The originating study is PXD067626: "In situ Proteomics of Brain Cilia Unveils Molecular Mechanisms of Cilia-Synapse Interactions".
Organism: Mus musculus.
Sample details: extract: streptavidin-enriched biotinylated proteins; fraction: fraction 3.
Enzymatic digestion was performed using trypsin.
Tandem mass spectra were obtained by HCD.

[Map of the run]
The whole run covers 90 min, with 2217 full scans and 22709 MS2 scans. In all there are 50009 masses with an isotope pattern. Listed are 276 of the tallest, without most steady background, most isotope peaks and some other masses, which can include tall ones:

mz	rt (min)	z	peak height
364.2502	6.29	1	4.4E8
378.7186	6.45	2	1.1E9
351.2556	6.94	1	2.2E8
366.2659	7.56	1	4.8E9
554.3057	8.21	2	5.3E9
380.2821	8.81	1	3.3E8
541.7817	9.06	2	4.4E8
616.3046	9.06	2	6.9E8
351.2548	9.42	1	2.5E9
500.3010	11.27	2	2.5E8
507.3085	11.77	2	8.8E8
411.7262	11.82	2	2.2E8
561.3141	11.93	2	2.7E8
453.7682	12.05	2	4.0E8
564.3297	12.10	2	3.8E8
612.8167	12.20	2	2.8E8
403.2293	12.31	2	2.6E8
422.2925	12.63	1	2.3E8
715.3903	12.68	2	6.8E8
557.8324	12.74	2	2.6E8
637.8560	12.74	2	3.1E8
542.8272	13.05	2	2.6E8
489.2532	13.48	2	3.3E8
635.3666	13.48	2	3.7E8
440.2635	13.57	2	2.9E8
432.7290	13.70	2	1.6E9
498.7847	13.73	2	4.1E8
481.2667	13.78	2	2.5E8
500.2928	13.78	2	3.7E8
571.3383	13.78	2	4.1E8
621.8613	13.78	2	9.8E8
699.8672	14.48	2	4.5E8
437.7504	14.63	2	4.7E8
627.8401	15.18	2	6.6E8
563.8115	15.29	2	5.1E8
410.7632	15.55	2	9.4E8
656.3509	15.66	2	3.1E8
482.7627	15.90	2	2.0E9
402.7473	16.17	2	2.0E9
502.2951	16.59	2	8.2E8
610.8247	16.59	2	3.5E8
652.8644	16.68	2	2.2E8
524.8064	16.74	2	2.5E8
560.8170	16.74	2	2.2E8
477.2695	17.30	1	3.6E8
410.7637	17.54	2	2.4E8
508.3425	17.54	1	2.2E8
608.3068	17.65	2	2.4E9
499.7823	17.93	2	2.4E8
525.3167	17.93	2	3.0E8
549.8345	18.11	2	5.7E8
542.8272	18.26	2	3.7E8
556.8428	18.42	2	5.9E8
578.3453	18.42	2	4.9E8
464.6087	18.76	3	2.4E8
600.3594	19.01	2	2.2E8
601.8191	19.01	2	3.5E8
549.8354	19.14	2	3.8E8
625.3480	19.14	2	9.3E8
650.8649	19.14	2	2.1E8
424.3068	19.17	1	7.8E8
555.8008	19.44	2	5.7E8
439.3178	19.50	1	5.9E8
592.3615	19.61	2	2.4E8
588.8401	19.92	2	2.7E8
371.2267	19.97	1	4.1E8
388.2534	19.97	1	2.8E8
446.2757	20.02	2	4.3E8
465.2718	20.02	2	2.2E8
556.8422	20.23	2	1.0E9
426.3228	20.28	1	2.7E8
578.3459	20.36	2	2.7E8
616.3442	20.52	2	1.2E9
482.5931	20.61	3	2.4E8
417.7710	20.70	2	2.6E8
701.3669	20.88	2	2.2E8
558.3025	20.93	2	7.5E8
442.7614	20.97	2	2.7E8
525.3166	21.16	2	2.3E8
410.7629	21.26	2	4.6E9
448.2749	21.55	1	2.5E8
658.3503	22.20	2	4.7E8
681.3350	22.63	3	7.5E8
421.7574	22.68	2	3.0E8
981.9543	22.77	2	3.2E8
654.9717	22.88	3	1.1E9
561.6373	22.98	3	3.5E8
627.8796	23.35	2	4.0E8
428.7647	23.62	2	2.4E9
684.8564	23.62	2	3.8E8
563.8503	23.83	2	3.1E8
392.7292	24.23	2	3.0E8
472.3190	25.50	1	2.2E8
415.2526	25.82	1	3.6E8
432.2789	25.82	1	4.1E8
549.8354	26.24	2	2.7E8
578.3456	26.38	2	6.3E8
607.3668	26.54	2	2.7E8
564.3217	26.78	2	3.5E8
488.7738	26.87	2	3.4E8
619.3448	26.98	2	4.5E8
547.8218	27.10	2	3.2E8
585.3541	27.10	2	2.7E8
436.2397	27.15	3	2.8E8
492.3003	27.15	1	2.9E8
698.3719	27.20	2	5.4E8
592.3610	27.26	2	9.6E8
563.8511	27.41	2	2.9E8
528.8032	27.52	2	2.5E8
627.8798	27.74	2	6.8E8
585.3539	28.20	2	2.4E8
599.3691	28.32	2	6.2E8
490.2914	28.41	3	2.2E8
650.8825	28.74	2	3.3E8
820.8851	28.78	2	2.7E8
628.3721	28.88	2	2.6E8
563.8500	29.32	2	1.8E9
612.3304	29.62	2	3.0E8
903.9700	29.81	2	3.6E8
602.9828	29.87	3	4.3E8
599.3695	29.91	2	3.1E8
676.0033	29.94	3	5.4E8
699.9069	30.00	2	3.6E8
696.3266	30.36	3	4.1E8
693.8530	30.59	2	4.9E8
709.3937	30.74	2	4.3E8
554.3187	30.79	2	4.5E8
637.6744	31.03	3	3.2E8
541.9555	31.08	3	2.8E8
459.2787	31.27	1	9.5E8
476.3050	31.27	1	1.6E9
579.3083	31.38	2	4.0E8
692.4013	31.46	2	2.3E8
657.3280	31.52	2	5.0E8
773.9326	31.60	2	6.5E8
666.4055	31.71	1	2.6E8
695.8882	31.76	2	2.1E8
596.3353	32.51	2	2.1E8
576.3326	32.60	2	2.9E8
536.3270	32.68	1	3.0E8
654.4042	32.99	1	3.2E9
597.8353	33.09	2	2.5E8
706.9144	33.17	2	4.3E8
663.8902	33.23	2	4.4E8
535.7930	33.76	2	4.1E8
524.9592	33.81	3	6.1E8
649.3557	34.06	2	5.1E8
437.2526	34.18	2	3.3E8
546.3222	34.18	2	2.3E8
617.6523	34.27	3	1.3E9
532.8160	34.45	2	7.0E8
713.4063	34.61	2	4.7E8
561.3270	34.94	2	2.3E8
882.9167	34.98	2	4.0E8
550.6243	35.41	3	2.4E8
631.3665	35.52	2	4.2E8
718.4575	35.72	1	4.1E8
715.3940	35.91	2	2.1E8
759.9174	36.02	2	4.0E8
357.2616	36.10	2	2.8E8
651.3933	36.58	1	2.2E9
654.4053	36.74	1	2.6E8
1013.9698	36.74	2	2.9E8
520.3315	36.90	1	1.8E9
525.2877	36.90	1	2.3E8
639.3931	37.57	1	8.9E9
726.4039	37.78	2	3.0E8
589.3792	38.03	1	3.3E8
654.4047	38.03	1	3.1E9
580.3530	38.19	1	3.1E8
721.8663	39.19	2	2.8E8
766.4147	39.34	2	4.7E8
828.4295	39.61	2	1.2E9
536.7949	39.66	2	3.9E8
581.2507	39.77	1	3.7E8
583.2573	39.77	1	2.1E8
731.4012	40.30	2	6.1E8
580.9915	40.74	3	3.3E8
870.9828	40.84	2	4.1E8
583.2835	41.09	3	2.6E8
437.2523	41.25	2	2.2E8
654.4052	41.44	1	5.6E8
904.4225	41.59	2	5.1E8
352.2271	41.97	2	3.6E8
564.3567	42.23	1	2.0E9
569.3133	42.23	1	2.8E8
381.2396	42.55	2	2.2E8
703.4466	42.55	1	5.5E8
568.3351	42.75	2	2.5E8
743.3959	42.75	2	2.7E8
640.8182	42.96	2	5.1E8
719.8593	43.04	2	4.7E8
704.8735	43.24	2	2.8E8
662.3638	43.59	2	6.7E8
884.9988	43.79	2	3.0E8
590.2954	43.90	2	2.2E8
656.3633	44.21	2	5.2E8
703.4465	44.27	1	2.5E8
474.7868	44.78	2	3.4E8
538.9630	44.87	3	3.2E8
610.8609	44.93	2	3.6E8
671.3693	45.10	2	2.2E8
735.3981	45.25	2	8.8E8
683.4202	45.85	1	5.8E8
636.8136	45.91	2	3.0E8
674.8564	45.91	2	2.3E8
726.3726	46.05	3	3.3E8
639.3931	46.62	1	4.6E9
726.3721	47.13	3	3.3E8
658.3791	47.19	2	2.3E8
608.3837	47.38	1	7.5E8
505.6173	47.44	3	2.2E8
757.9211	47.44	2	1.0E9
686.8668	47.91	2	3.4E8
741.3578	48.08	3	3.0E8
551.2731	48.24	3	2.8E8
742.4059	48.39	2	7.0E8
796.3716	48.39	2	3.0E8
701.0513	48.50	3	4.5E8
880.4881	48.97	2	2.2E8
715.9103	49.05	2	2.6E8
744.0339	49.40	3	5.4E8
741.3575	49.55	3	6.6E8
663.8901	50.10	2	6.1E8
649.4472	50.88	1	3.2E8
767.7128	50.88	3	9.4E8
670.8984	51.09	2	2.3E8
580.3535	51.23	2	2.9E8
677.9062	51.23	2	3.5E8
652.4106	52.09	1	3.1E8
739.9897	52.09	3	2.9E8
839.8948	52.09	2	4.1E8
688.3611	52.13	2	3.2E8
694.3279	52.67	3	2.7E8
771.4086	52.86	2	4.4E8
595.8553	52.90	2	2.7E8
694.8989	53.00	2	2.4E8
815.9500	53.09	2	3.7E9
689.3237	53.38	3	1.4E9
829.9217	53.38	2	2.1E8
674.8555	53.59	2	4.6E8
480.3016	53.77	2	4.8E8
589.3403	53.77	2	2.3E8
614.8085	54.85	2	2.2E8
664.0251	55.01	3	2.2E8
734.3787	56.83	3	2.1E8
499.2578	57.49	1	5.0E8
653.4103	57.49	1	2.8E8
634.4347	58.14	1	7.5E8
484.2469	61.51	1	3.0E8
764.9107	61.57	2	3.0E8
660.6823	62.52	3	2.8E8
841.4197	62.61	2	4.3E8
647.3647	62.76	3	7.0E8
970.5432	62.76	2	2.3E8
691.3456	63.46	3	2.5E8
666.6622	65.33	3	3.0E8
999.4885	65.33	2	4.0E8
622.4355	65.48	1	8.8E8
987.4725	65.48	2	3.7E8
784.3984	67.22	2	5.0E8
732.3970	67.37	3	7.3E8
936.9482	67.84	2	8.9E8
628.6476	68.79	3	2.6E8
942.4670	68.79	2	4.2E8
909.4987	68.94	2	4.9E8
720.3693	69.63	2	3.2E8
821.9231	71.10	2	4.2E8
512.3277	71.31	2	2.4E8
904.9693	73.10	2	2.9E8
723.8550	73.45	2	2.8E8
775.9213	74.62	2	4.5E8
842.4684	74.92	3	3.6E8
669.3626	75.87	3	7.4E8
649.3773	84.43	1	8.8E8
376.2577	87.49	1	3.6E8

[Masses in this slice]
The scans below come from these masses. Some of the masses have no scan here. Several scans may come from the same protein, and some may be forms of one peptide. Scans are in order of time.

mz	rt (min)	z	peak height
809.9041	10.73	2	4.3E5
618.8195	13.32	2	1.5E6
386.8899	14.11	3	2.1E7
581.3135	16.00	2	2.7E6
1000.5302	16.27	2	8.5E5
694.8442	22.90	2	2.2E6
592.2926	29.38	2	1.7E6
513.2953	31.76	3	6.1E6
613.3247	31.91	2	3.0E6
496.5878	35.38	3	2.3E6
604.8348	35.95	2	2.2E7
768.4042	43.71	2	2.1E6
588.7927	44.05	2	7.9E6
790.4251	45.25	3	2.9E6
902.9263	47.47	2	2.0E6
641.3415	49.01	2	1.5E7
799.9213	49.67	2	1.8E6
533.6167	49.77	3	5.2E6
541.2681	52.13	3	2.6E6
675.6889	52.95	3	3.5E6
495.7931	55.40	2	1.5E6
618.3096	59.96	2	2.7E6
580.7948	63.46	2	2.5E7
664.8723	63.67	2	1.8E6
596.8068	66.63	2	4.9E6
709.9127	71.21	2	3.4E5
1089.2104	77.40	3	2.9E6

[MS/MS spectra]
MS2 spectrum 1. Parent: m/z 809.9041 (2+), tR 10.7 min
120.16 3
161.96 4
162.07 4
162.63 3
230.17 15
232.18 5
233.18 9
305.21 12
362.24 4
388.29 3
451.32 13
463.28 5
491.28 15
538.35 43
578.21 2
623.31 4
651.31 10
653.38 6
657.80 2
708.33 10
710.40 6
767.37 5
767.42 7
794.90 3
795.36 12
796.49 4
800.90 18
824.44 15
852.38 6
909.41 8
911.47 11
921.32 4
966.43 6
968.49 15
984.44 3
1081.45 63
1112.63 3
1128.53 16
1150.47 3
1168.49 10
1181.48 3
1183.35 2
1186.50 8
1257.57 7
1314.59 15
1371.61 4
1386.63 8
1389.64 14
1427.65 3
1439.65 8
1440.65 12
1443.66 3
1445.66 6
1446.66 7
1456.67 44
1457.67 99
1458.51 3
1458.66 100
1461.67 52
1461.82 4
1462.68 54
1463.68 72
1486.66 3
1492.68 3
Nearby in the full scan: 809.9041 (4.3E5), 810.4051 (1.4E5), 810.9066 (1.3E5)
Assignments: y1 +K[TMTpro] 451.32 | y2 +S 538.35 | y3 +D 653.38 | y4 +G 710.40 | y5 +G 767.42 | y6 +G 824.44 | y7 +S 911.47 | y8 +G 968.49 | y9 +C[Carbamidomethyl] 1128.53 | y10 +E 1257.57 | b1 +[TMTpro]-G 362.24 | b2 +E 491.28 | b3 +C[Carbamidomethyl] 651.31 | b4 +G 708.33 | b5 +S 795.36 | b6 +G 852.38 | b7 +G 909.41 | b8 +G 966.43 | b9 +D 1081.45 | b10 +S 1168.49 | b10-18 1150.47 | a2 463.28 | a3 623.31 | a5 767.37 | parent-18(2+) 800.90 | tag ion 305.21
Ranking: {"[TMTpro]-GEC[Carbamidomethyl]GSGGGDSK[TMTpro]": "very high"}
Protein: Glutamate receptor 2 (Gria2, P23819)

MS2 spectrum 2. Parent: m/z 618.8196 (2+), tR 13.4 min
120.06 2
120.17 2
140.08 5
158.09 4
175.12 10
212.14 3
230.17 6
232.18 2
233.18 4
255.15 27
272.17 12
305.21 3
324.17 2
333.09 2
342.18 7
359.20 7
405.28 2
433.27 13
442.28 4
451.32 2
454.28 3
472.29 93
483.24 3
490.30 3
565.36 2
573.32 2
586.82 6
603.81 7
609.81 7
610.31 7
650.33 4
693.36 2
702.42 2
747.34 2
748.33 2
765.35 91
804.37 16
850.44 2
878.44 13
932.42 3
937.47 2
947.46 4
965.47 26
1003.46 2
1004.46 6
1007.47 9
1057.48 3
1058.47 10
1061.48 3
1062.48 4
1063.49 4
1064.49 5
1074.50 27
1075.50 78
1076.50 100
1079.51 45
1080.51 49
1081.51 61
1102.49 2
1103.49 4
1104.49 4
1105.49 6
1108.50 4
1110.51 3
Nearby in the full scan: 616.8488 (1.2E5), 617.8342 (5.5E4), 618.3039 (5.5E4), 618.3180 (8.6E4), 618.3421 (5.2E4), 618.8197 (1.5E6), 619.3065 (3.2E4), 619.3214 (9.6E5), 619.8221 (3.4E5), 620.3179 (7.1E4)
Assignments: y1 +R 175.12 | y2 +P 272.17 | y3 +S 359.20 | y4 +I 472.29 | y6 +C[Carbamidomethyl]D 747.34 | y7 +G 804.37 | b1 +[TMTpro]-Q 433.27 | b2 +G 490.30 | b3 +C[Carbamidomethyl] 650.33 | b4 +D 765.35 | b5 +I 878.44 | b6 +S 965.47 | y1-17 158.09 | y2-17 255.15 | y3-17 342.18 | y4-18 454.28 | b4-17 748.33 | b6-18 947.46 | a1 405.28 | a5 850.44 | a6 937.47 | parent-18(2+) 609.81 | parent-17(2+) 610.31 | GC[Carbamidomethyl]D internal 333.09 | tag ion 305.21
Ranking: {"[TMTpro]-QGC[Carbamidomethyl]DISPR": "very high"}
Protein: Glutamate receptor 2 (Gria2, P23819) (or a close relative)

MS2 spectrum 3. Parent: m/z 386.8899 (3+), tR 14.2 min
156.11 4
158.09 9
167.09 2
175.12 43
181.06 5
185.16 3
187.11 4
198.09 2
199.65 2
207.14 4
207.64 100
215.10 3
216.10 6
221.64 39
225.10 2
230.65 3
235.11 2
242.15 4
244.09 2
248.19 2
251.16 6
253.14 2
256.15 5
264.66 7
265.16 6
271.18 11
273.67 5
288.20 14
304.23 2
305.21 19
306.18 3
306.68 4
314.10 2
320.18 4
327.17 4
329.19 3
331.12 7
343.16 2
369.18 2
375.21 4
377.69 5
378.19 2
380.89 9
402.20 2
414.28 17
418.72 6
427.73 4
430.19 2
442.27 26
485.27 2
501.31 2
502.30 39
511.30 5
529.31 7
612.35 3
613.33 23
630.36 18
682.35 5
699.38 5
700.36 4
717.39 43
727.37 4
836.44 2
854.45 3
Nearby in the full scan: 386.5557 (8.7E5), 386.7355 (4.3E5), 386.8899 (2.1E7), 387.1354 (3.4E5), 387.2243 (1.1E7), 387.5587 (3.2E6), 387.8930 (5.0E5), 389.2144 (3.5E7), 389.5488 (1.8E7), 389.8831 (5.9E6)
Assignments: y1 +R 175.12 | y2 +L 288.20 | y4 +DV 502.30 | y5 +Q 630.36 | y6 +S 717.39 | b1 +[TMTpro]-H 442.27 | b1(2+) 221.64 | b2 +S 529.31 | b2(2+) 265.16 | b3(2+) +Q 329.19 | y1-17 158.09 | y2-17 271.18 | y4-17 485.27 | y5-18 612.35 | y5-17 613.33 | y5-18(2+) 306.68 | y6-18 699.38 | y6-17 700.36 | b2-18 511.30 | b2-18(2+) 256.15 | b3-18(2+) 320.18 | b4-18(2+) 377.69 | b4-17(2+) 378.19 | a1 414.28 | a2 501.31 | parent-18(3+) 380.89 | DV-28 internal 187.11 | SQ-18 internal 198.09 | DV internal 215.10 | SQ internal 216.10 | QD internal 244.09 | SQD internal 331.12 | QDV internal 343.16 | SQDV internal 430.19 | tag ion 305.21
Ranking: {"[TMTpro]-HSQDVLR": "high"}
Protein: Calcium-dependent secretion activator 1 (Cadps, Q80TJ1)

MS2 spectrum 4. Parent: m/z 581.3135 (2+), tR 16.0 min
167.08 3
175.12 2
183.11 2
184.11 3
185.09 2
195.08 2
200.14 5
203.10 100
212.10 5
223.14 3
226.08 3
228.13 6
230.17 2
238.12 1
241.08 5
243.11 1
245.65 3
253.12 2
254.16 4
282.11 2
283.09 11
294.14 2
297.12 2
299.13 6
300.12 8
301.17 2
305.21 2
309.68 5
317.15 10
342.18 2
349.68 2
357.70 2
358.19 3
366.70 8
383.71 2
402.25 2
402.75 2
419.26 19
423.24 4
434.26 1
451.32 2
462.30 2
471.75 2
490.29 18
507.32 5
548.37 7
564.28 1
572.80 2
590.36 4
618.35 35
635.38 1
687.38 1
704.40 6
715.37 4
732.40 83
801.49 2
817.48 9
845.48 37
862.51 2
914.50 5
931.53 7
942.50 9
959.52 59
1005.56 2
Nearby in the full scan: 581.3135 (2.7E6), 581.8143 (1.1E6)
Assignments: y2 +PS 203.10 | y3 +N 317.15 | b1 +[TMTpro]-N 419.26 | b2 +A 490.29 | b3 +Q 618.35 | b4 +N 732.40 | b5 +I 845.48 | b6 +N 959.52 | y2-18 185.09 | y3-18 299.13 | y3-17 300.12 | b4-17 715.37 | b6-17 942.50 | a2 462.30 | a3 590.36 | a4 704.40 | a5 817.48 | a6 931.53 | parent-17(2+) 572.80 | NP-28 internal 184.11 | NI-28 internal 200.14 | NP internal 212.10 | NI internal 228.13 | QN internal 243.11 | NIN internal 342.18 | tag ion 305.21
Ranking: {"[TMTpro]-NAQNINPS": "very high"}
Protein: Glutamate receptor 2 (Gria2, P23819)

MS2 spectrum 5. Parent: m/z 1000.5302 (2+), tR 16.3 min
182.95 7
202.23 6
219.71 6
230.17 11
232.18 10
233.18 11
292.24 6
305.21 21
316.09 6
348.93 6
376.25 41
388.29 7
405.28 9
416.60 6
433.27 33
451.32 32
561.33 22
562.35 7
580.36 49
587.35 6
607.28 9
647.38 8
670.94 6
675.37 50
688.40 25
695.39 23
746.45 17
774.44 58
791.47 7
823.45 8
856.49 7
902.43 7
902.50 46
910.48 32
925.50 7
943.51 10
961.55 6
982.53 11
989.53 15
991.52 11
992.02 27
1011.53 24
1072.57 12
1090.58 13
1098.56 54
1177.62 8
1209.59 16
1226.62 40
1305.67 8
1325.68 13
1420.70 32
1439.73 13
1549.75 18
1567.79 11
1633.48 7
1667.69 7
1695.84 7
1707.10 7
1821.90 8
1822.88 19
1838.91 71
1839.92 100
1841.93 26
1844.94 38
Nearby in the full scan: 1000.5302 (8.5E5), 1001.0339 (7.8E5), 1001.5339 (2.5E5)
Assignments: y1 +K[TMTpro] 451.32 | y2 +E 580.36 | y3 +D 695.39 | y4 +Q 823.45 | y5 +S 910.48 | y6 +T 1011.53 | y7 +S 1098.56 | y8 +Q 1226.62 | y9 +V 1325.68 | y10 +N 1439.73 | y11 +Q 1567.79 | b1 +[TMTpro]-Q 433.27 | b2 +Q 561.33 | b3 +N 675.37 | b4 +V 774.44 | b5 +Q 902.50 | b6 +S 989.53 | b7 +T 1090.58 | b8 +S 1177.62 | b9 +Q 1305.67 | b10 +D 1420.70 | b11 +E 1549.75 | y2-18 562.35 | y8-17 1209.59 | b7-18 1072.57 | a1 405.28 | a3 647.38 | a4 746.45 | parent-18(2+) 991.52 | parent-17(2+) 992.02 | tag ion 305.21
Ranking: {"[TMTpro]-QQNVQSTSQDEK[TMTpro]": "very high"}
Protein: WASH complex subunit 4 (Washc4, Q3UMB9)

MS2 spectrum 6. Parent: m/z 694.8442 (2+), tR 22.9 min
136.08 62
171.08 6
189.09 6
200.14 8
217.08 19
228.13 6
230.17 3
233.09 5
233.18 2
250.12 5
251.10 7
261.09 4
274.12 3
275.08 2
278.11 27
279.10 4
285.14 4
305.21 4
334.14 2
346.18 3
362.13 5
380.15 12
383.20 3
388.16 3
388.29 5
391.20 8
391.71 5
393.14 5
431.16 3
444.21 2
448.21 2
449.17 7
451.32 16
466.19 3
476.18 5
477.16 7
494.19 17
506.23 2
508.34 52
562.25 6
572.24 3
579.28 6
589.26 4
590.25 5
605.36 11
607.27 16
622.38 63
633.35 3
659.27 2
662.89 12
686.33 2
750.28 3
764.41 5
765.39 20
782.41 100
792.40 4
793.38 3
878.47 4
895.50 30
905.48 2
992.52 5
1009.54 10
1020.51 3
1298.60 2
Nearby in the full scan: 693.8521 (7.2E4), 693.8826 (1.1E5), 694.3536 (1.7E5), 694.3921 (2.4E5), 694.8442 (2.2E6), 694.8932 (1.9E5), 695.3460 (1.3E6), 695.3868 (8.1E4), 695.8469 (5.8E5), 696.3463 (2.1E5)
Assignments: y1 +K[TMTpro] 451.32 | y2 +G 508.34 | y3 +N 622.38 | y4 +C[Carbamidomethyl] 782.41 | y4(2+) 391.71 | y5 +L 895.50 | y6 +N 1009.54 | b2 +TD 217.08 | b3 +Y 380.15 | b4 +N 494.19 | b5 +L 607.27 | y3-17 605.36 | y4-18 764.41 | y4-17 765.39 | y4-17(2+) 383.20 | y5-17 878.47 | y6-17 992.52 | b3-18 362.13 | b4-18 476.18 | b4-17 477.16 | b5-18 589.26 | b5-17 590.25 | b6-17 750.28 | a2 189.09 | a4 466.19 | a5 579.28 | parent-17(2+) 686.33 | NL-28 internal 200.14 | NL internal 228.13 | YN-28 internal 250.12 | DY-28 internal 251.10 | LC[Carbamidomethyl] internal 274.12 | C[Carbamidomethyl]N internal 275.08 | YN internal 278.11 | DY internal 279.10 | NLC[Carbamidomethyl] internal 388.16 | YNL internal 391.20 | DYN internal 393.14 | DYNL internal 506.23 | imm(Y) 136.08 | tag ion 305.21
Ranking: {"TDYNLC[Carbamidomethyl]NGK[TMTpro]": "very high"}
Protein: Calcium-dependent secretion activator 1 (Cadps, Q80TJ1)

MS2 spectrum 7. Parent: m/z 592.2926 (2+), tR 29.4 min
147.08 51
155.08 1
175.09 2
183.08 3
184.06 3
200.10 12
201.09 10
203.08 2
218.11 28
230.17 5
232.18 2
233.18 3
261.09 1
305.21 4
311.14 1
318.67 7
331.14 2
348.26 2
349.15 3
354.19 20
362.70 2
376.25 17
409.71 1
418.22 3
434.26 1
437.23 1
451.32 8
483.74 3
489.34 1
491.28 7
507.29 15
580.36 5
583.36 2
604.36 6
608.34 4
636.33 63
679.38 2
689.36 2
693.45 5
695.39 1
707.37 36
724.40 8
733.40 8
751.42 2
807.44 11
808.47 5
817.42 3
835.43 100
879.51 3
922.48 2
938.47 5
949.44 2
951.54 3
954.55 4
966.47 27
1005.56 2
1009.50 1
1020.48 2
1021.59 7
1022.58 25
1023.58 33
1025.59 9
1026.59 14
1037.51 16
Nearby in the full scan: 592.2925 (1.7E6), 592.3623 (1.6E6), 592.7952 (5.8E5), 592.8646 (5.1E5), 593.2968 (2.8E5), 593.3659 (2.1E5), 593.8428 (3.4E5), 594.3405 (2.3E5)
Assignments: y1 +Q 147.08 | y2 +A 218.11 | y3 +M 349.15 | b1 +[TMTpro]-A 376.25 | b2 +M 507.29 | b3 +E 636.33 | b4 +A 707.37 | b5 +Q 835.43 | b6 +M 966.47 | b7 +A 1037.51 | y2-18 200.10 | y2-17 201.09 | y3-18 331.14 | b4-18 689.36 | b5-18 817.42 | b6-17 949.44 | b7-17 1020.48 | a1 348.26 | a3 608.34 | a4 679.38 | a5 807.44 | a6 938.47 | MA-28 internal 175.09 | MA internal 203.08 | ME internal 261.09 | tag ion 305.21
Ranking: {"[TMTpro]-AMEAQMAQ": "very high"}
Protein: COP9 signalosome complex subunit 4 (Cops4, O88544)

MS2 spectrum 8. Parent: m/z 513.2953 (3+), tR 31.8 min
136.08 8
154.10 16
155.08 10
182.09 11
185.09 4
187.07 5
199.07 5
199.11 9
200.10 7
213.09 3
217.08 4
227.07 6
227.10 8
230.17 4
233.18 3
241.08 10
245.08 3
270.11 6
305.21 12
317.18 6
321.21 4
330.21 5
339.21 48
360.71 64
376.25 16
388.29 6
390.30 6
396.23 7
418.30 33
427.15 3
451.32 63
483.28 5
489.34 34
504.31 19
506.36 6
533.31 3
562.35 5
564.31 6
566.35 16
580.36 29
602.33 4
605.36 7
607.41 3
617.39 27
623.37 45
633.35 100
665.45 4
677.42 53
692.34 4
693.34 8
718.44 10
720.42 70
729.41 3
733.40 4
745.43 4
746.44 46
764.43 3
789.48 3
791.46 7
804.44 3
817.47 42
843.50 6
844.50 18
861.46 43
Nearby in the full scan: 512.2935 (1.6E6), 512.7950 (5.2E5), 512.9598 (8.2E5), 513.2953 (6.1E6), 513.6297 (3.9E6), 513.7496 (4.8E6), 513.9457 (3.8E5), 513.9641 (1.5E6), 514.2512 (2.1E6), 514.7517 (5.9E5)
Assignments: y1 +K[TMTpro] 451.32 | y2 +E 580.36 | y3 +P 677.42 | y3(2+) 339.21 | b1 +[TMTpro]-I 418.30 | b2 +A 489.34 | b3 +Q 617.39 | b4 +E 746.44 | b5 +D 861.46 | y2-18 562.35 | y3-18(2+) 330.21 | b4-17 729.41 | a1 390.30 | a4 718.44 | tag ion 305.21
Ranking: {"[TMTpro]-IAQEDPEK[TMTpro]": "very high"}
Protein: Zinc finger ZZ-type and EF-hand domain-containing protein 1 (Zzef1, Q5SSH7)

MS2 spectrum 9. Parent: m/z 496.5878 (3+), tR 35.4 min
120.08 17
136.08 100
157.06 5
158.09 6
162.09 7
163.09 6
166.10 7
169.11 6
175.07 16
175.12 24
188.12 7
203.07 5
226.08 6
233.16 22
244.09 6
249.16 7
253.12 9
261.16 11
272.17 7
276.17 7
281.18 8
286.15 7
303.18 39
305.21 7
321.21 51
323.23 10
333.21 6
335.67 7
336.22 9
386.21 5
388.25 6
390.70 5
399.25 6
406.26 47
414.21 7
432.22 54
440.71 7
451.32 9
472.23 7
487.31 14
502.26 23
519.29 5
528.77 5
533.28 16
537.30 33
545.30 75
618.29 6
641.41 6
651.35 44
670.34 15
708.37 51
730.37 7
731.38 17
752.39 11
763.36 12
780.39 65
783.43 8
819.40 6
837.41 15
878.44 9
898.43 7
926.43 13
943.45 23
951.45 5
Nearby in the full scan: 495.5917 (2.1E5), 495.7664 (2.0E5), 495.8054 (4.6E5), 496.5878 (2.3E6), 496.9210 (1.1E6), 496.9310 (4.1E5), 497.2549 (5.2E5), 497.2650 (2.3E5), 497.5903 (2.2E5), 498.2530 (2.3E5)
Assignments: y1 +R 175.12 | y2 +Q 303.18 | y3 +E 432.22 | y4 +I 545.30 | y5 +Y 708.37 | y6 +E 837.41 | y7 +N 951.45 | b1 +[TMTpro]-T 406.26 | b2 +M 537.30 | b3 +N 651.35 | b4 +E 780.39 | b5 +Y 943.45 | y1-17 158.09 | y2-17 286.15 | y3-18 414.21 | y6-18 819.40 | b2-18 519.29 | b4-17 763.36 | b5-17 926.43 | a4 752.39 | NE-18 internal 226.08 | NE internal 244.09 | imm(Y) 136.08 | tag ion 305.21
Ranking: {"[TMTpro]-TMNEYIEQR": "very high"}
Protein: Glutamate receptor 2 (Gria2, P23819) (or a close relative)

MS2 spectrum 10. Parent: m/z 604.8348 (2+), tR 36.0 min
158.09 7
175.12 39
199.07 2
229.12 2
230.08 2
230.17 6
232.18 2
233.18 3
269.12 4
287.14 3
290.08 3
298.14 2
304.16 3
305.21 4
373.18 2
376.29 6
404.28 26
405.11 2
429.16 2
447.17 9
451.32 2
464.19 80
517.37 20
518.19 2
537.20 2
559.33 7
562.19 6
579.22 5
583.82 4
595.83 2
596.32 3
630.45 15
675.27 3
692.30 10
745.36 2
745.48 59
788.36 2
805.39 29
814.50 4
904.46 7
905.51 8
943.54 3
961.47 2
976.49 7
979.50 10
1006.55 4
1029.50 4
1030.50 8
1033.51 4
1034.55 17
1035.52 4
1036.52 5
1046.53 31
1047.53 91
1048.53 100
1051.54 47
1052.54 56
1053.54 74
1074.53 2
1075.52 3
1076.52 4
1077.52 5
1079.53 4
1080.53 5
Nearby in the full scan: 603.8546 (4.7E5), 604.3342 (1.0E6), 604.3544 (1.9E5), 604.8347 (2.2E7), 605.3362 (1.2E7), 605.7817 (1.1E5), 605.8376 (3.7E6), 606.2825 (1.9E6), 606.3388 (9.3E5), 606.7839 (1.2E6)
Assignments: y1 +R 175.12 | y2 +E 304.16 | y3 +C[Carbamidomethyl] 464.19 | y4 +D 579.22 | y5 +L 692.30 | y6 +I 805.39 | b1 +[TMTpro]-V 404.28 | b2 +I 517.37 | b3 +L 630.45 | b4 +D 745.48 | b5 +C[Carbamidomethyl] 905.51 | b6 +E 1034.55 | y1-17 158.09 | y2-17 287.14 | y3-17 447.17 | y4-17 562.19 | y5-17 675.27 | y6-17 788.36 | a1 376.29 | a6 1006.55 | parent-18(2+) 595.83 | parent-17(2+) 596.32 | DC[Carbamidomethyl]E internal 405.11 | LDC[Carbamidomethyl]E internal 518.19 | tag ion 305.21
Ranking: {"[TMTpro]-VILDC[Carbamidomethyl]ER": "very high"}
Protein: Glutamate receptor 2 (Gria2, P23819)

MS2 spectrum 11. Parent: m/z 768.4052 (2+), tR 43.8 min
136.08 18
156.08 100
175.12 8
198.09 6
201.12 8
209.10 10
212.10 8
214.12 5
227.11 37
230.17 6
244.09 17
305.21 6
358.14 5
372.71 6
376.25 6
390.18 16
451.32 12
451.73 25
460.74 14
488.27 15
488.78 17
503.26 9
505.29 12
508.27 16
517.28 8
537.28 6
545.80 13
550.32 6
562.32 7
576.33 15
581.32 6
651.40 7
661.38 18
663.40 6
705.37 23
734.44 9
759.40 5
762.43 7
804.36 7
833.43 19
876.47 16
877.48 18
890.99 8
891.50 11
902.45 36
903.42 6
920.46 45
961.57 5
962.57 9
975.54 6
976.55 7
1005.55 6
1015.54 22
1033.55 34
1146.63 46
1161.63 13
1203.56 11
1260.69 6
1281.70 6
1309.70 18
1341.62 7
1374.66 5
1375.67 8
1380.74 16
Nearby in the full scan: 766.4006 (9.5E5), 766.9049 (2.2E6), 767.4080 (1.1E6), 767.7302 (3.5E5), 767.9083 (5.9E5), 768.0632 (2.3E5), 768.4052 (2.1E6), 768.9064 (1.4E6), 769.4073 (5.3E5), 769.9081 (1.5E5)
Assignments: y1 +H 156.08 | y2 +A 227.11 | y3 +Y 390.18 | y4 +L 503.26 | b1 +[TMTpro]-A 376.25 | b2 +E 505.29 | b3 +A 576.33 | b4 +E 705.37 | b5 +Q 833.43 | b6 +S 920.46 | b7 +I 1033.55 | b8 +L 1146.63 | b9 +Y 1309.70 | b10 +A 1380.74 | y2-18 209.10 | b6-18 902.45 | b7-18 1015.54 | a7 1005.55 | a9 1281.70 | parent-18(2+) 759.40 | SI internal 201.12 | imm(Y) 136.08 | tag ion 305.21
Ranking: {"[TMTpro]-AEAEQSILYAH": "very high"}
Protein: Zinc finger ZZ-type and EF-hand domain-containing protein 1 (Zzef1, Q5SSH7)

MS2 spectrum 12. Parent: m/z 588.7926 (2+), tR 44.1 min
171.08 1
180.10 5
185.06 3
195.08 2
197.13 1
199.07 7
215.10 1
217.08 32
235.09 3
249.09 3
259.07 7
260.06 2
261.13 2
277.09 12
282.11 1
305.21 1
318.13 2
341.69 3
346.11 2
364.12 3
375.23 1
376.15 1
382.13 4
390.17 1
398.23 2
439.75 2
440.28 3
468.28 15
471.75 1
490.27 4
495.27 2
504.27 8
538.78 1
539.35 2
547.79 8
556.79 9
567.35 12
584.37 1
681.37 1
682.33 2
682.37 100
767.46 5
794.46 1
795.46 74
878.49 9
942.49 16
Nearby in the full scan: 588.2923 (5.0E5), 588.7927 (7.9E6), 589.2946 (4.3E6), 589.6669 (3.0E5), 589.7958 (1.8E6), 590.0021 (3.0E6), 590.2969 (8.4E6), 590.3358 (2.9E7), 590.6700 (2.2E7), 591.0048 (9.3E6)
Assignments: y2 +ES 235.09 | y3 +M[Oxidation] 382.13 | b1 +[TMTpro]-Y 468.28 | b2 +V 567.35 | b3 +D 682.37 | b4 +L 795.46 | b5 +M[Oxidation] 942.49 | y2-18 217.08 | y3-64 318.13 | y3-18 364.12 | b5-64 878.49 | a1 440.28 | a2 539.35 | a4 767.46 | parent-64(2+) 556.79 | VD internal 215.10 | M[Oxidation]E-28 internal 249.09 | M[Oxidation]E-18 internal 259.07 | LM[Oxidation] internal 261.13 | M[Oxidation]E internal 277.09 | DLM[Oxidation] internal 376.15 | LM[Oxidation]E internal 390.17 | tag ion 305.21
Ranking: {"[TMTpro]-YVDLM[Oxidation]ES": "very high"}
Protein: Calcium-dependent secretion activator 1 (Cadps, Q80TJ1) (or a close relative)

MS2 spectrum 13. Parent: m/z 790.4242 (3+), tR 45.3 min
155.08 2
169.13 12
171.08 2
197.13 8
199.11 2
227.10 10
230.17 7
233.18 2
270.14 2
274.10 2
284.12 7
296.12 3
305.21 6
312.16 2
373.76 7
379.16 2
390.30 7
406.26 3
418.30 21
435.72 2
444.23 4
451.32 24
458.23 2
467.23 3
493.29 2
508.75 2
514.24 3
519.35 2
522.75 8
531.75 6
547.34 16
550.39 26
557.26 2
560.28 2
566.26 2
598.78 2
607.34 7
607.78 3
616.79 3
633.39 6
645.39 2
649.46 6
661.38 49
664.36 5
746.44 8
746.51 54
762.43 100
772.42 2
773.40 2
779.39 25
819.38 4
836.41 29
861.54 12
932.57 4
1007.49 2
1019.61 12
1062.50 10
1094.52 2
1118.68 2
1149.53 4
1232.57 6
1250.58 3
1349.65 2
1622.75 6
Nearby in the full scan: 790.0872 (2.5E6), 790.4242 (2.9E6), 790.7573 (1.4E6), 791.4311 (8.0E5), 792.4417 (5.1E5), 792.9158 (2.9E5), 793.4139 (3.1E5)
Assignments: y1 +K[TMTpro] 451.32 | y2 +V 550.39 | y3 +V 649.46 | y4 +P 746.51 | y4(2+) 373.76 | y5 +D 861.54 | y6 +A 932.57 | y7 +S 1019.61 | y8 +V 1118.68 | b1 +[TMTpro]-T 406.26 | b2 +S 493.29 | b3 +N 607.34 | b4 +G 664.36 | b5 +D 779.39 | b6 +G 836.41 | b8 +PE 1062.50 | b9 +S 1149.53 | b10 +T 1250.58 | b11 +V 1349.65 | b14 +SAD 1622.75 | b6-17 819.38 | b10-18 1232.57 | GP internal 155.08 | PV-28 internal 169.13 | PV internal 197.13 | PE-28 internal 199.11 | PE internal 227.10 | SAD internal 274.10 | GPE internal 284.12 | DPV internal 312.16 | tag ion 305.21
Ranking: {"[TMTpro]-TSNGDGPESTVSADPVVK[TMTpro] selected as M+1": "very high"}
Protein: WASH complex subunit 4 (Washc4, Q3UMB9)

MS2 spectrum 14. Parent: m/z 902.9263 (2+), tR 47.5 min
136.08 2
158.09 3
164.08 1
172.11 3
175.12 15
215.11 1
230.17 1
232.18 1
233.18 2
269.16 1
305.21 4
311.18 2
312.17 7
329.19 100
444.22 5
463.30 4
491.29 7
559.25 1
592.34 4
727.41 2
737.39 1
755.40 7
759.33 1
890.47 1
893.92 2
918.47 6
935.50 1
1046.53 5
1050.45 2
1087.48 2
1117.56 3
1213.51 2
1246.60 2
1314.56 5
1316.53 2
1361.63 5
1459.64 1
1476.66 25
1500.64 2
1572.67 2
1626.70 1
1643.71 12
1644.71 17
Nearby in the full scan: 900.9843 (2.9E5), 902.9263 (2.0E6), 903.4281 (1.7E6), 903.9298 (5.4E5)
Assignments: y1 +R 175.12 | y3 +PG 329.19 | y4 +D 444.22 | y5 +D 559.25 | y7 +AE 759.33 | y9 +YQ 1050.45 | y10 +Y 1213.51 | y11 +T 1314.56 | b1 +[TMTpro]-W 491.29 | b2 +T 592.34 | b3 +Y 755.40 | b4 +Y 918.47 | b5 +Q 1046.53 | b6 +A 1117.56 | b7 +E 1246.60 | b8 +D 1361.63 | b9 +D 1476.66 | y1-17 158.09 | y2-17 215.11 | y3-18 311.18 | y3-17 312.17 | b3-18 737.39 | b9-17 1459.64 | a1 463.30 | a3 727.41 | a4 890.47 | parent-18(2+) 893.92 | imm(Y) 136.08 | tag ion 305.21
Ranking: {"[TMTpro]-WTYYQAEDDPGR": "very high"}
Protein: Lanosterol synthase (Lss, Q8BLN5)

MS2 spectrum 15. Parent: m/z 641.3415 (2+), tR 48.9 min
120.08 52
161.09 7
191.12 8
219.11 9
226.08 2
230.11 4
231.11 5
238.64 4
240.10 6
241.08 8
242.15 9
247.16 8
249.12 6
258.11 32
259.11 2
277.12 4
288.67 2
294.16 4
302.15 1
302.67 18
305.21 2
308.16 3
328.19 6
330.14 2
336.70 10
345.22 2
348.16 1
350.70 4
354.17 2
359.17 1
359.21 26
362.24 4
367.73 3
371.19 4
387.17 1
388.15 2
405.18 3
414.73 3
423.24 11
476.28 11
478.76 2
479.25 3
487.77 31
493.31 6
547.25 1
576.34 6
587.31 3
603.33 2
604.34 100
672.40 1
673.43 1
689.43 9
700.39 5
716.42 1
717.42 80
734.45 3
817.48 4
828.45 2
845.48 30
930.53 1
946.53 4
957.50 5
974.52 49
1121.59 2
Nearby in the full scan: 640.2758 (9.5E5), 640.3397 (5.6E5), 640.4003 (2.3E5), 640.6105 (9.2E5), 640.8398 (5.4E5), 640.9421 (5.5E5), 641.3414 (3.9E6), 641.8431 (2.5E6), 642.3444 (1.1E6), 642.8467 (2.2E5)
Assignments: y2 +AA 161.09 | y3 +F 308.16 | b1 +[TMTpro]-G 362.24 | b2 +N 476.28 | b3 +Q 604.34 | b4 +L 717.42 | b5 +Q 845.48 | b6 +E 974.52 | b7 +F 1121.59 | y5-18 547.25 | b3-17 587.31 | b4-17 700.39 | b5-17 828.45 | b6-17 957.50 | a3 576.34 | a4 689.43 | a5 817.48 | a6 946.53 | FA-28 internal 191.12 | FA internal 219.11 | QE-28 internal 230.11 | QE-18 internal 240.10 | QL internal 242.15 | EF-28 internal 249.12 | QE internal 258.11 | EF-18 internal 259.11 | EF internal 277.12 | EFA-18 internal 330.14 | EFA internal 348.16 | LQE internal 371.19 | QEF-18 internal 387.17 | QEF internal 405.18 | imm(F) 120.08 | tag ion 305.21
Ranking: {"[TMTpro]-GNQLQEFAA": "very high"}
Protein: COP9 signalosome complex subunit 4 (Cops4, O88544)

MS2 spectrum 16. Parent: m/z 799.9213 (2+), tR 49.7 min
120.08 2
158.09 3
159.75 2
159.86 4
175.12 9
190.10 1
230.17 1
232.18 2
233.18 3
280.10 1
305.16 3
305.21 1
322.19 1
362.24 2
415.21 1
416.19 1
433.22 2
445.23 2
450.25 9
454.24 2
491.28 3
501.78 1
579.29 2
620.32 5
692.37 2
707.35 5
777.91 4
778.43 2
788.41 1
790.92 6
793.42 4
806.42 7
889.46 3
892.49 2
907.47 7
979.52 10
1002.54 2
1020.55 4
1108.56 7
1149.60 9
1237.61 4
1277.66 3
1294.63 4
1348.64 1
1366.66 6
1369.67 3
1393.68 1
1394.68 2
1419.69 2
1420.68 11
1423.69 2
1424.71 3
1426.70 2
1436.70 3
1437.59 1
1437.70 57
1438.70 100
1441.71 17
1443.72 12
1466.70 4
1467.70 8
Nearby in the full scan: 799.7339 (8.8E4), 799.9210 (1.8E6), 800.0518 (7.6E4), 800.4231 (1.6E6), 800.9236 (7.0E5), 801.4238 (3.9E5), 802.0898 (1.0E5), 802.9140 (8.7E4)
Assignments: y1 +R 175.12 | y2 +F 322.19 | y3 +Q 450.25 | y4 +E 579.29 | y5 +L 692.37 | y6 +T 793.42 | y7 +V 892.49 | y8 +S 979.52 | y9 +E 1108.56 | y10 +E 1237.61 | b1 +[TMTpro]-G 362.24 | b2 +E 491.28 | b3 +E 620.32 | b4 +S 707.35 | b5 +V 806.42 | b6 +T 907.47 | b7 +L 1020.55 | b8 +E 1149.60 | b9 +Q 1277.66 | y1-17 158.09 | y2-17 305.16 | y3-17 433.22 | b5-18 788.41 | b6-18 889.46 | b7-18 1002.54 | a5 778.43 | parent-18(2+) 790.92 | imm(F) 120.08 | tag ion 305.21
Ranking: {"[TMTpro]-GEESVTLEQFR": "very high"}
Protein: Zinc finger ZZ-type and EF-hand domain-containing protein 1 (Zzef1, Q5SSH7)

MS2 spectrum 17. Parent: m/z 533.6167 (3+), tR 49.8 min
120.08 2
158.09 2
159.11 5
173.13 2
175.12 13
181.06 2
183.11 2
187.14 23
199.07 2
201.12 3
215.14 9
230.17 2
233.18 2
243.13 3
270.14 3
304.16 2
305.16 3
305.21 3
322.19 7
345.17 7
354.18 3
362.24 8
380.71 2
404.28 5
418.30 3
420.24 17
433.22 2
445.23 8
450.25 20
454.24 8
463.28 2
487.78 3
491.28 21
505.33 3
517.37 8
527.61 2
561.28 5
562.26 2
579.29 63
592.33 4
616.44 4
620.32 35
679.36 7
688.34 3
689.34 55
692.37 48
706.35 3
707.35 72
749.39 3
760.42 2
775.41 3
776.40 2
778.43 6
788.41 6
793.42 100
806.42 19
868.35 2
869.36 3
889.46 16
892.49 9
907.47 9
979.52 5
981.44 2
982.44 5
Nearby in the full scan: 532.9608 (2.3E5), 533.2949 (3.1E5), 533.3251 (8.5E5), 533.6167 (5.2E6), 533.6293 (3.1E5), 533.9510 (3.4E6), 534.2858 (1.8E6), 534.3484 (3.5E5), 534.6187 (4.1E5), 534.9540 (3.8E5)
The same neutral mass as scan 16, in a different charge state and at about the same time. Shared peaks include that scan's y1, y2, y3, y4, y5, y6, y7 and y8.
Assignments: y1 +R 175.12 | y2 +F 322.19 | y3 +Q 450.25 | y4 +E 579.29 | y5 +L 692.37 | y6 +T 793.42 | y7 +V 892.49 | y8 +S 979.52 | b1 +[TMTpro]-G 362.24 | b2 +E 491.28 | b3 +E 620.32 | b4 +S 707.35 | b5 +V 806.42 | b6 +T 907.47 | y1-17 158.09 | y2-17 305.16 | y3-17 433.22 | y4-18 561.28 | y4-17 562.26 | y6-18 775.41 | y6-17 776.40 | b4-18 689.34 | b5-18 788.41 | b6-18 889.46 | a2 463.28 | a3 592.33 | a4 679.36 | a5 778.43 | parent-18(3+) 527.61 | VT-28 internal 173.13 | VT-18 internal 183.11 | TL-28 internal 187.14 | VT internal 201.12 | TL internal 215.14 | LE internal 243.13 | imm(F) 120.08 | tag ion 305.21
Ranking: {"[TMTpro]-GEESVTLEQFR": "very high"}
Protein: Zinc finger ZZ-type and EF-hand domain-containing protein 1 (Zzef1, Q5SSH7)

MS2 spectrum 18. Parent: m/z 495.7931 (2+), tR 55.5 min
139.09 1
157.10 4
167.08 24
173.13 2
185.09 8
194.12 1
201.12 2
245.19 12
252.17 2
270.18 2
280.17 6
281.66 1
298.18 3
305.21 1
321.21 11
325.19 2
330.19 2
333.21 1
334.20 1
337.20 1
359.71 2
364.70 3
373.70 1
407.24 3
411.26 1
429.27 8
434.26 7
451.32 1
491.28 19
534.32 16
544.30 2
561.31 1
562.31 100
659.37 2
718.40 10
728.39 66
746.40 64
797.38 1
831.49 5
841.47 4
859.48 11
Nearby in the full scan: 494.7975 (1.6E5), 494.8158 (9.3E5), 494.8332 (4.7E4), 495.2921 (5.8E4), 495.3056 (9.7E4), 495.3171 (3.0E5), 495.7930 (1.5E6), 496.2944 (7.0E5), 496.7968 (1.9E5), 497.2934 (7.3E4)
Assignments: y2 +LL 245.19 | y4 +PS 429.27 | b1 +[TMTpro]-E 434.26 | b2 +G 491.28 | b3 +A 562.31 | b4 +P 659.37 | b5 +S 746.40 | b6 +L 859.48 | y4-18 411.26 | b3-18 544.30 | b5-18 728.39 | b6-18 841.47 | a3 534.32 | a5 718.40 | a6 831.49 | PS-28 internal 157.10 | PS-18 internal 167.08 | SL-28 internal 173.13 | PS internal 185.09 | SL internal 201.12 | PSL-18 internal 280.17 | PSL internal 298.18 | tag ion 305.21
Ranking: {"[TMTpro]-EGAPSLL": "very high"}
Protein: Neurochondrin (Ncdn, Q9Z0E0)

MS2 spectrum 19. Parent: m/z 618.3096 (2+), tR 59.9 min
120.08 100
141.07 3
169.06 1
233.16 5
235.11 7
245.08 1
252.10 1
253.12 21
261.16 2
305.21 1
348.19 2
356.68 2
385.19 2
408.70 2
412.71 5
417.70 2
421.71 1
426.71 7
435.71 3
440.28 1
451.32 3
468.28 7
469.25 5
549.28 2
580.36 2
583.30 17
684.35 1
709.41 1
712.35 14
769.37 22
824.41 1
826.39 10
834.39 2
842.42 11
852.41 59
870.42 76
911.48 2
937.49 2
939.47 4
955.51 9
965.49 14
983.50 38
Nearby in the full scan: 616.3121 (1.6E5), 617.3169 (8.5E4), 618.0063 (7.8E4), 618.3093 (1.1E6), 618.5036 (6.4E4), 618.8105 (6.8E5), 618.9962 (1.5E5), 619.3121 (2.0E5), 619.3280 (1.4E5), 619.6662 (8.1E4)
Assignments: y2 +FS 253.12 | b1 +[TMTpro]-Y 468.28 | b2 +D 583.30 | b3 +E 712.35 | b4 +G 769.37 | b5 +T 870.42 | b6 +L 983.50 | y2-18 235.11 | y3-18 348.19 | b5-18 852.41 | b6-18 965.49 | a1 440.28 | a3 684.35 | a5 842.42 | a6 955.51 | LF-28 internal 233.16 | DE internal 245.08 | LF internal 261.16 | imm(F) 120.08 | tag ion 305.21
Ranking: {"[TMTpro]-YDEGTLFS": "very high"}
Protein: Calcium-dependent secretion activator 1 (Cadps, Q80TJ1)

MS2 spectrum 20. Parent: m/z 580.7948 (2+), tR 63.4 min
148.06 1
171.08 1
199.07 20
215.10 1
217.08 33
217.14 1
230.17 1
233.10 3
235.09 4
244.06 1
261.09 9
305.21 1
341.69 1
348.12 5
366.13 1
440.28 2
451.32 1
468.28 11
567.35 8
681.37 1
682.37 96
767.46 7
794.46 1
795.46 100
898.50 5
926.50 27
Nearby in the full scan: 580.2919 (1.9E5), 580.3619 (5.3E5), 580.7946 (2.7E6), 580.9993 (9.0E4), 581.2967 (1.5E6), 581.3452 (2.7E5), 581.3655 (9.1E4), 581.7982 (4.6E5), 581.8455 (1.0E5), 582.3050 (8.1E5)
Against scan 12, this peptide measures about 16.00 Da lighter. Recurring here: scan 12's b1, b2, b3, b4 and y2. Shifted by that mass: that scan's b5 to 926.50, y3 to 366.13.
Assignments: y2 +ES 235.09 | y3 +M 366.13 | b1 +[TMTpro]-Y 468.28 | b2 +V 567.35 | b3 +D 682.37 | b4 +L 795.46 | b5 +M 926.50 | y2-18 217.08 | y3-18 348.12 | a1 440.28 | a4 767.46 | a5 898.50 | VD internal 215.10 | ME-28 internal 233.10 | ME internal 261.09 | tag ion 305.21
Ranking: {"[TMTpro]-YVDLMES": "very high"}
Protein: Calcium-dependent secretion activator 1 (Cadps, Q80TJ1) (or a close relative)

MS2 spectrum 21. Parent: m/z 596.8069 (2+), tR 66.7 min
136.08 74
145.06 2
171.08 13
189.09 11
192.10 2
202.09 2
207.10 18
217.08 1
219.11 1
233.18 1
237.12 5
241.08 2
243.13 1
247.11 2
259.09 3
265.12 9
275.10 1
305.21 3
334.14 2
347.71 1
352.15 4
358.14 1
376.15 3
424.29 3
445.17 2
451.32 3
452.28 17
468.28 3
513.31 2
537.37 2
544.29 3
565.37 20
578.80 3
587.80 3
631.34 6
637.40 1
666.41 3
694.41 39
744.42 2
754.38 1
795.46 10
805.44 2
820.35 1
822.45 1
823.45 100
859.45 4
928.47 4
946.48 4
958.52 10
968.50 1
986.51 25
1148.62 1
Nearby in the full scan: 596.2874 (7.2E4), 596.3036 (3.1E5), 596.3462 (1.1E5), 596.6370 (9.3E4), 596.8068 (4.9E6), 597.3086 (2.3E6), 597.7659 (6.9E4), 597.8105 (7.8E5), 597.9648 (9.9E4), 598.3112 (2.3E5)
Assignments: y2 +TS 207.10 | b1 +[TMTpro]-F 452.28 | b2 +L 565.37 | b3 +E 694.41 | b4 +E 823.45 | b5 +Y 986.51 | y2-18 189.09 | y3-18 352.15 | b4-18 805.44 | b5-18 968.50 | a1 424.29 | a2 537.37 | a3 666.41 | a4 795.46 | a5 958.52 | parent-18(2+) 587.80 | YT-28 internal 237.12 | EE-18 internal 241.08 | LE internal 243.13 | YT-18 internal 247.11 | EE internal 259.09 | YT internal 265.12 | imm(Y) 136.08 | tag ion 305.21
Ranking: {"[TMTpro]-FLEEYTS": "high"}
Protein: WASH complex subunit 4 (Washc4, Q3UMB9)

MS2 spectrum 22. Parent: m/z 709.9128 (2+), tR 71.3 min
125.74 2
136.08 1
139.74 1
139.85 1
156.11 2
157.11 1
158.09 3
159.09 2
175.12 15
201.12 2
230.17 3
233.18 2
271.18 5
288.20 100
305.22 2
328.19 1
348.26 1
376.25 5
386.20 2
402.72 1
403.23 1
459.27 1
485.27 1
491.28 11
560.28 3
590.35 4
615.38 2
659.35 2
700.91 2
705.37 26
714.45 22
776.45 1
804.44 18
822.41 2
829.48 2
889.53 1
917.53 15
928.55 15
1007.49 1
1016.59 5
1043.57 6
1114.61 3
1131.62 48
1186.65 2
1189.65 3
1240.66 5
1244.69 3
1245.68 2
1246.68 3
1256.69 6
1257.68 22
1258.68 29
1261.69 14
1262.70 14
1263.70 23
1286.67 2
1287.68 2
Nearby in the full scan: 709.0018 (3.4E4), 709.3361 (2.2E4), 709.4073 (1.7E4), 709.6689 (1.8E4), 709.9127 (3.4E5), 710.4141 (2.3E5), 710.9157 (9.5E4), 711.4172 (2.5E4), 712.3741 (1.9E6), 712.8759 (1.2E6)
Assignments: y1 +R 175.12 | y2 +L 288.20 | y3 +D 403.23 | y5 +IV 615.38 | y6 +V 714.45 | y7 +D 829.48 | y8 +V 928.55 | y9 +D 1043.57 | b1 +[TMTpro]-A 376.25 | b2 +D 491.28 | b3 +V 590.35 | b4 +D 705.37 | b5 +V 804.44 | b6 +I 917.53 | b7 +V 1016.59 | b8 +D 1131.62 | b9 +L 1244.69 | y1-18 157.11 | y1-17 158.09 | y2-17 271.18 | y3-17 386.20 | y4-17 485.27 | a1 348.26 | a5 776.45 | a6 889.53 | parent-18(2+) 700.91 | DVI internal 328.19 | tag ion 305.22
Ranking: {"[TMTpro]-ADVDVIVDLR": "very high"}
Protein: Trafficking protein particle complex 8 (Trappc8, A0A286YCX6)

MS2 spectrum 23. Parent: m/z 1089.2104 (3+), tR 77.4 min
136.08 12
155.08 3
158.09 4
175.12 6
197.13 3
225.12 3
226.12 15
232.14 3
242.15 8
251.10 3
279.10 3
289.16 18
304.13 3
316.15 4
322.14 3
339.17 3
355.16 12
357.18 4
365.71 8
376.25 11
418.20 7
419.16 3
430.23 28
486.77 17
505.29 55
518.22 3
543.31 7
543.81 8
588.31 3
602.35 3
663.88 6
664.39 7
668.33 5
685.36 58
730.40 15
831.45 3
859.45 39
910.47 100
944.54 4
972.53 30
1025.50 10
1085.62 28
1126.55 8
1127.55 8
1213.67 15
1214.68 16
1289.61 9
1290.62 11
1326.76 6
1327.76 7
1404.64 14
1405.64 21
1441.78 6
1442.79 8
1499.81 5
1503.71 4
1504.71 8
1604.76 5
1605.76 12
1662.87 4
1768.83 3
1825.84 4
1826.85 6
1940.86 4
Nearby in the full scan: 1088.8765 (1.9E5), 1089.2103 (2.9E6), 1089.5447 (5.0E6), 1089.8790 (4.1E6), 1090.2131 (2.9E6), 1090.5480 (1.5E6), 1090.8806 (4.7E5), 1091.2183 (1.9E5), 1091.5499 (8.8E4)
Assignments: y1 +R 175.12 | y2 +G 232.14 | y3 +G 289.16 | y4 +E 418.20 | y6 +GL 588.31 | y7 +P 685.36 | y9 +PQ 910.47 | y10 +D 1025.50 | y11 +T 1126.55 | y12 +Y 1289.61 | y13 +D 1404.64 | y14 +V 1503.71 | y15 +T 1604.76 | b1 +[TMTpro]-A 376.25 | b2 +E 505.29 | b3 +P 602.35 | b4 +Q 730.40 | b5 +E 859.45 | b6 +L 972.53 | b7 +L 1085.62 | b8 +Q 1213.67 | b9 +L 1326.76 | b10 +D 1441.78 | y1-17 158.09 | y7-17 668.33 | a5 831.45 | a6 944.54 | PG internal 155.08 | PQ internal 226.12 | LQ internal 242.15 | DY-28 internal 251.10 | DY internal 279.10 | GYT-18 internal 304.13 | TVD internal 316.15 | GYT internal 322.14 | EPQ internal 355.16 | QLD internal 357.18 | imm(Y) 136.08 | y11 M+1 1127.55 | b8 M+1 1214.68 | y12 M+1 1290.62 | b9 M+1 1327.76 | y13 M+1 1405.64 | b10 M+1 1442.79
Ranking: {"[TMTpro]-AEPQELLQLDGYTVDYTDPQPGLEGGR": "very high"}
Protein: Calcium-dependent secretion activator 1 (Cadps, Q80TJ1)

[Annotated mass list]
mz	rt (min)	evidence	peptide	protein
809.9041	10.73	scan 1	[TMTpro]-GEC[Carbamidomethyl]GSGGGDSK[TMTpro]	Gria2
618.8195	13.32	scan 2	[TMTpro]-QGC[Carbamidomethyl]DISPR	Gria2 (or a close relative)
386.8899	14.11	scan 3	[TMTpro]-HSQDVLR	Cadps
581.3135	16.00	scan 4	[TMTpro]-NAQNINPS	Gria2
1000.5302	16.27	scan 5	[TMTpro]-QQNVQSTSQDEK[TMTpro]	Washc4
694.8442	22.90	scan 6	TDYNLC[Carbamidomethyl]NGK[TMTpro]	Cadps
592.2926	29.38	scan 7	[TMTpro]-AMEAQMAQ	Cops4
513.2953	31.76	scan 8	[TMTpro]-IAQEDPEK[TMTpro]	Zzef1
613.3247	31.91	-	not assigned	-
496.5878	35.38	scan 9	[TMTpro]-TMNEYIEQR	Gria2 (or a close relative)
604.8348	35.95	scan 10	[TMTpro]-VILDC[Carbamidomethyl]ER	Gria2
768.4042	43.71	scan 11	[TMTpro]-AEAEQSILYAH	Zzef1
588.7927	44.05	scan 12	[TMTpro]-YVDLM[Oxidation]ES	Cadps (or a close relative)
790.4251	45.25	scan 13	[TMTpro]-TSNGDGPESTVSADPVVK[TMTpro] selected as M+1	Washc4
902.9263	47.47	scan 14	[TMTpro]-WTYYQAEDDPGR	Lss
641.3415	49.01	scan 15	[TMTpro]-GNQLQEFAA	Cops4
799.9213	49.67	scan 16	[TMTpro]-GEESVTLEQFR	Zzef1
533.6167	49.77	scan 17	[TMTpro]-GEESVTLEQFR	Zzef1
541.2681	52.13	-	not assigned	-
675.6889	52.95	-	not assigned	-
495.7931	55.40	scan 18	[TMTpro]-EGAPSLL	Ncdn
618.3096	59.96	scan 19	[TMTpro]-YDEGTLFS	Cadps
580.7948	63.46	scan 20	[TMTpro]-YVDLMES	Cadps (or a close relative)
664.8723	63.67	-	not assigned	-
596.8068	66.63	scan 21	[TMTpro]-FLEEYTS	Washc4
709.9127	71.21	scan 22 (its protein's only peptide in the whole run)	[TMTpro]-ADVDVIVDLR	Trappc8 (rests on one peptide)
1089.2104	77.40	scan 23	[TMTpro]-AEPQELLQLDGYTVDYTDPQPGLEGGR	Cadps

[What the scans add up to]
- Scans 1, 2, 4, 9 and 10: 5 peptides of Glutamate receptor 2 (Gria2, P23819). These scans cover residues 207-213, 608-615, 728-736, 792-802 and 851-858 of its 883 residues. 2 of the peptides could also come from a close relative.
- Scans 3, 6, 12, 19, 20 and 23: 5 peptides of Calcium-dependent secretion activator 1 (Cadps, Q80TJ1). These scans cover residues 562-588, 962-970, 986-992, 1201-1208 and 1241-1247 of its 1355 residues. 1 of the peptides could also come from a close relative.
- Scans 5, 13 and 21: 3 peptides of WASH complex subunit 4 (Washc4, Q3UMB9). These scans cover residues 34-40, 1090-1101 and 1156-1173 of its 1173 residues.
- Scans 7 and 15: 2 peptides of COP9 signalosome complex subunit 4 (Cops4, O88544). These scans cover residues 275-283 and 399-406 of its 406 residues.
- Scans 8, 11, 16 and 17: 3 peptides of Zinc finger ZZ-type and EF-hand domain-containing protein 1 (Zzef1, Q5SSH7). These scans cover residues 91-101, 708-718 and 1753-1760 of its 2924 residues.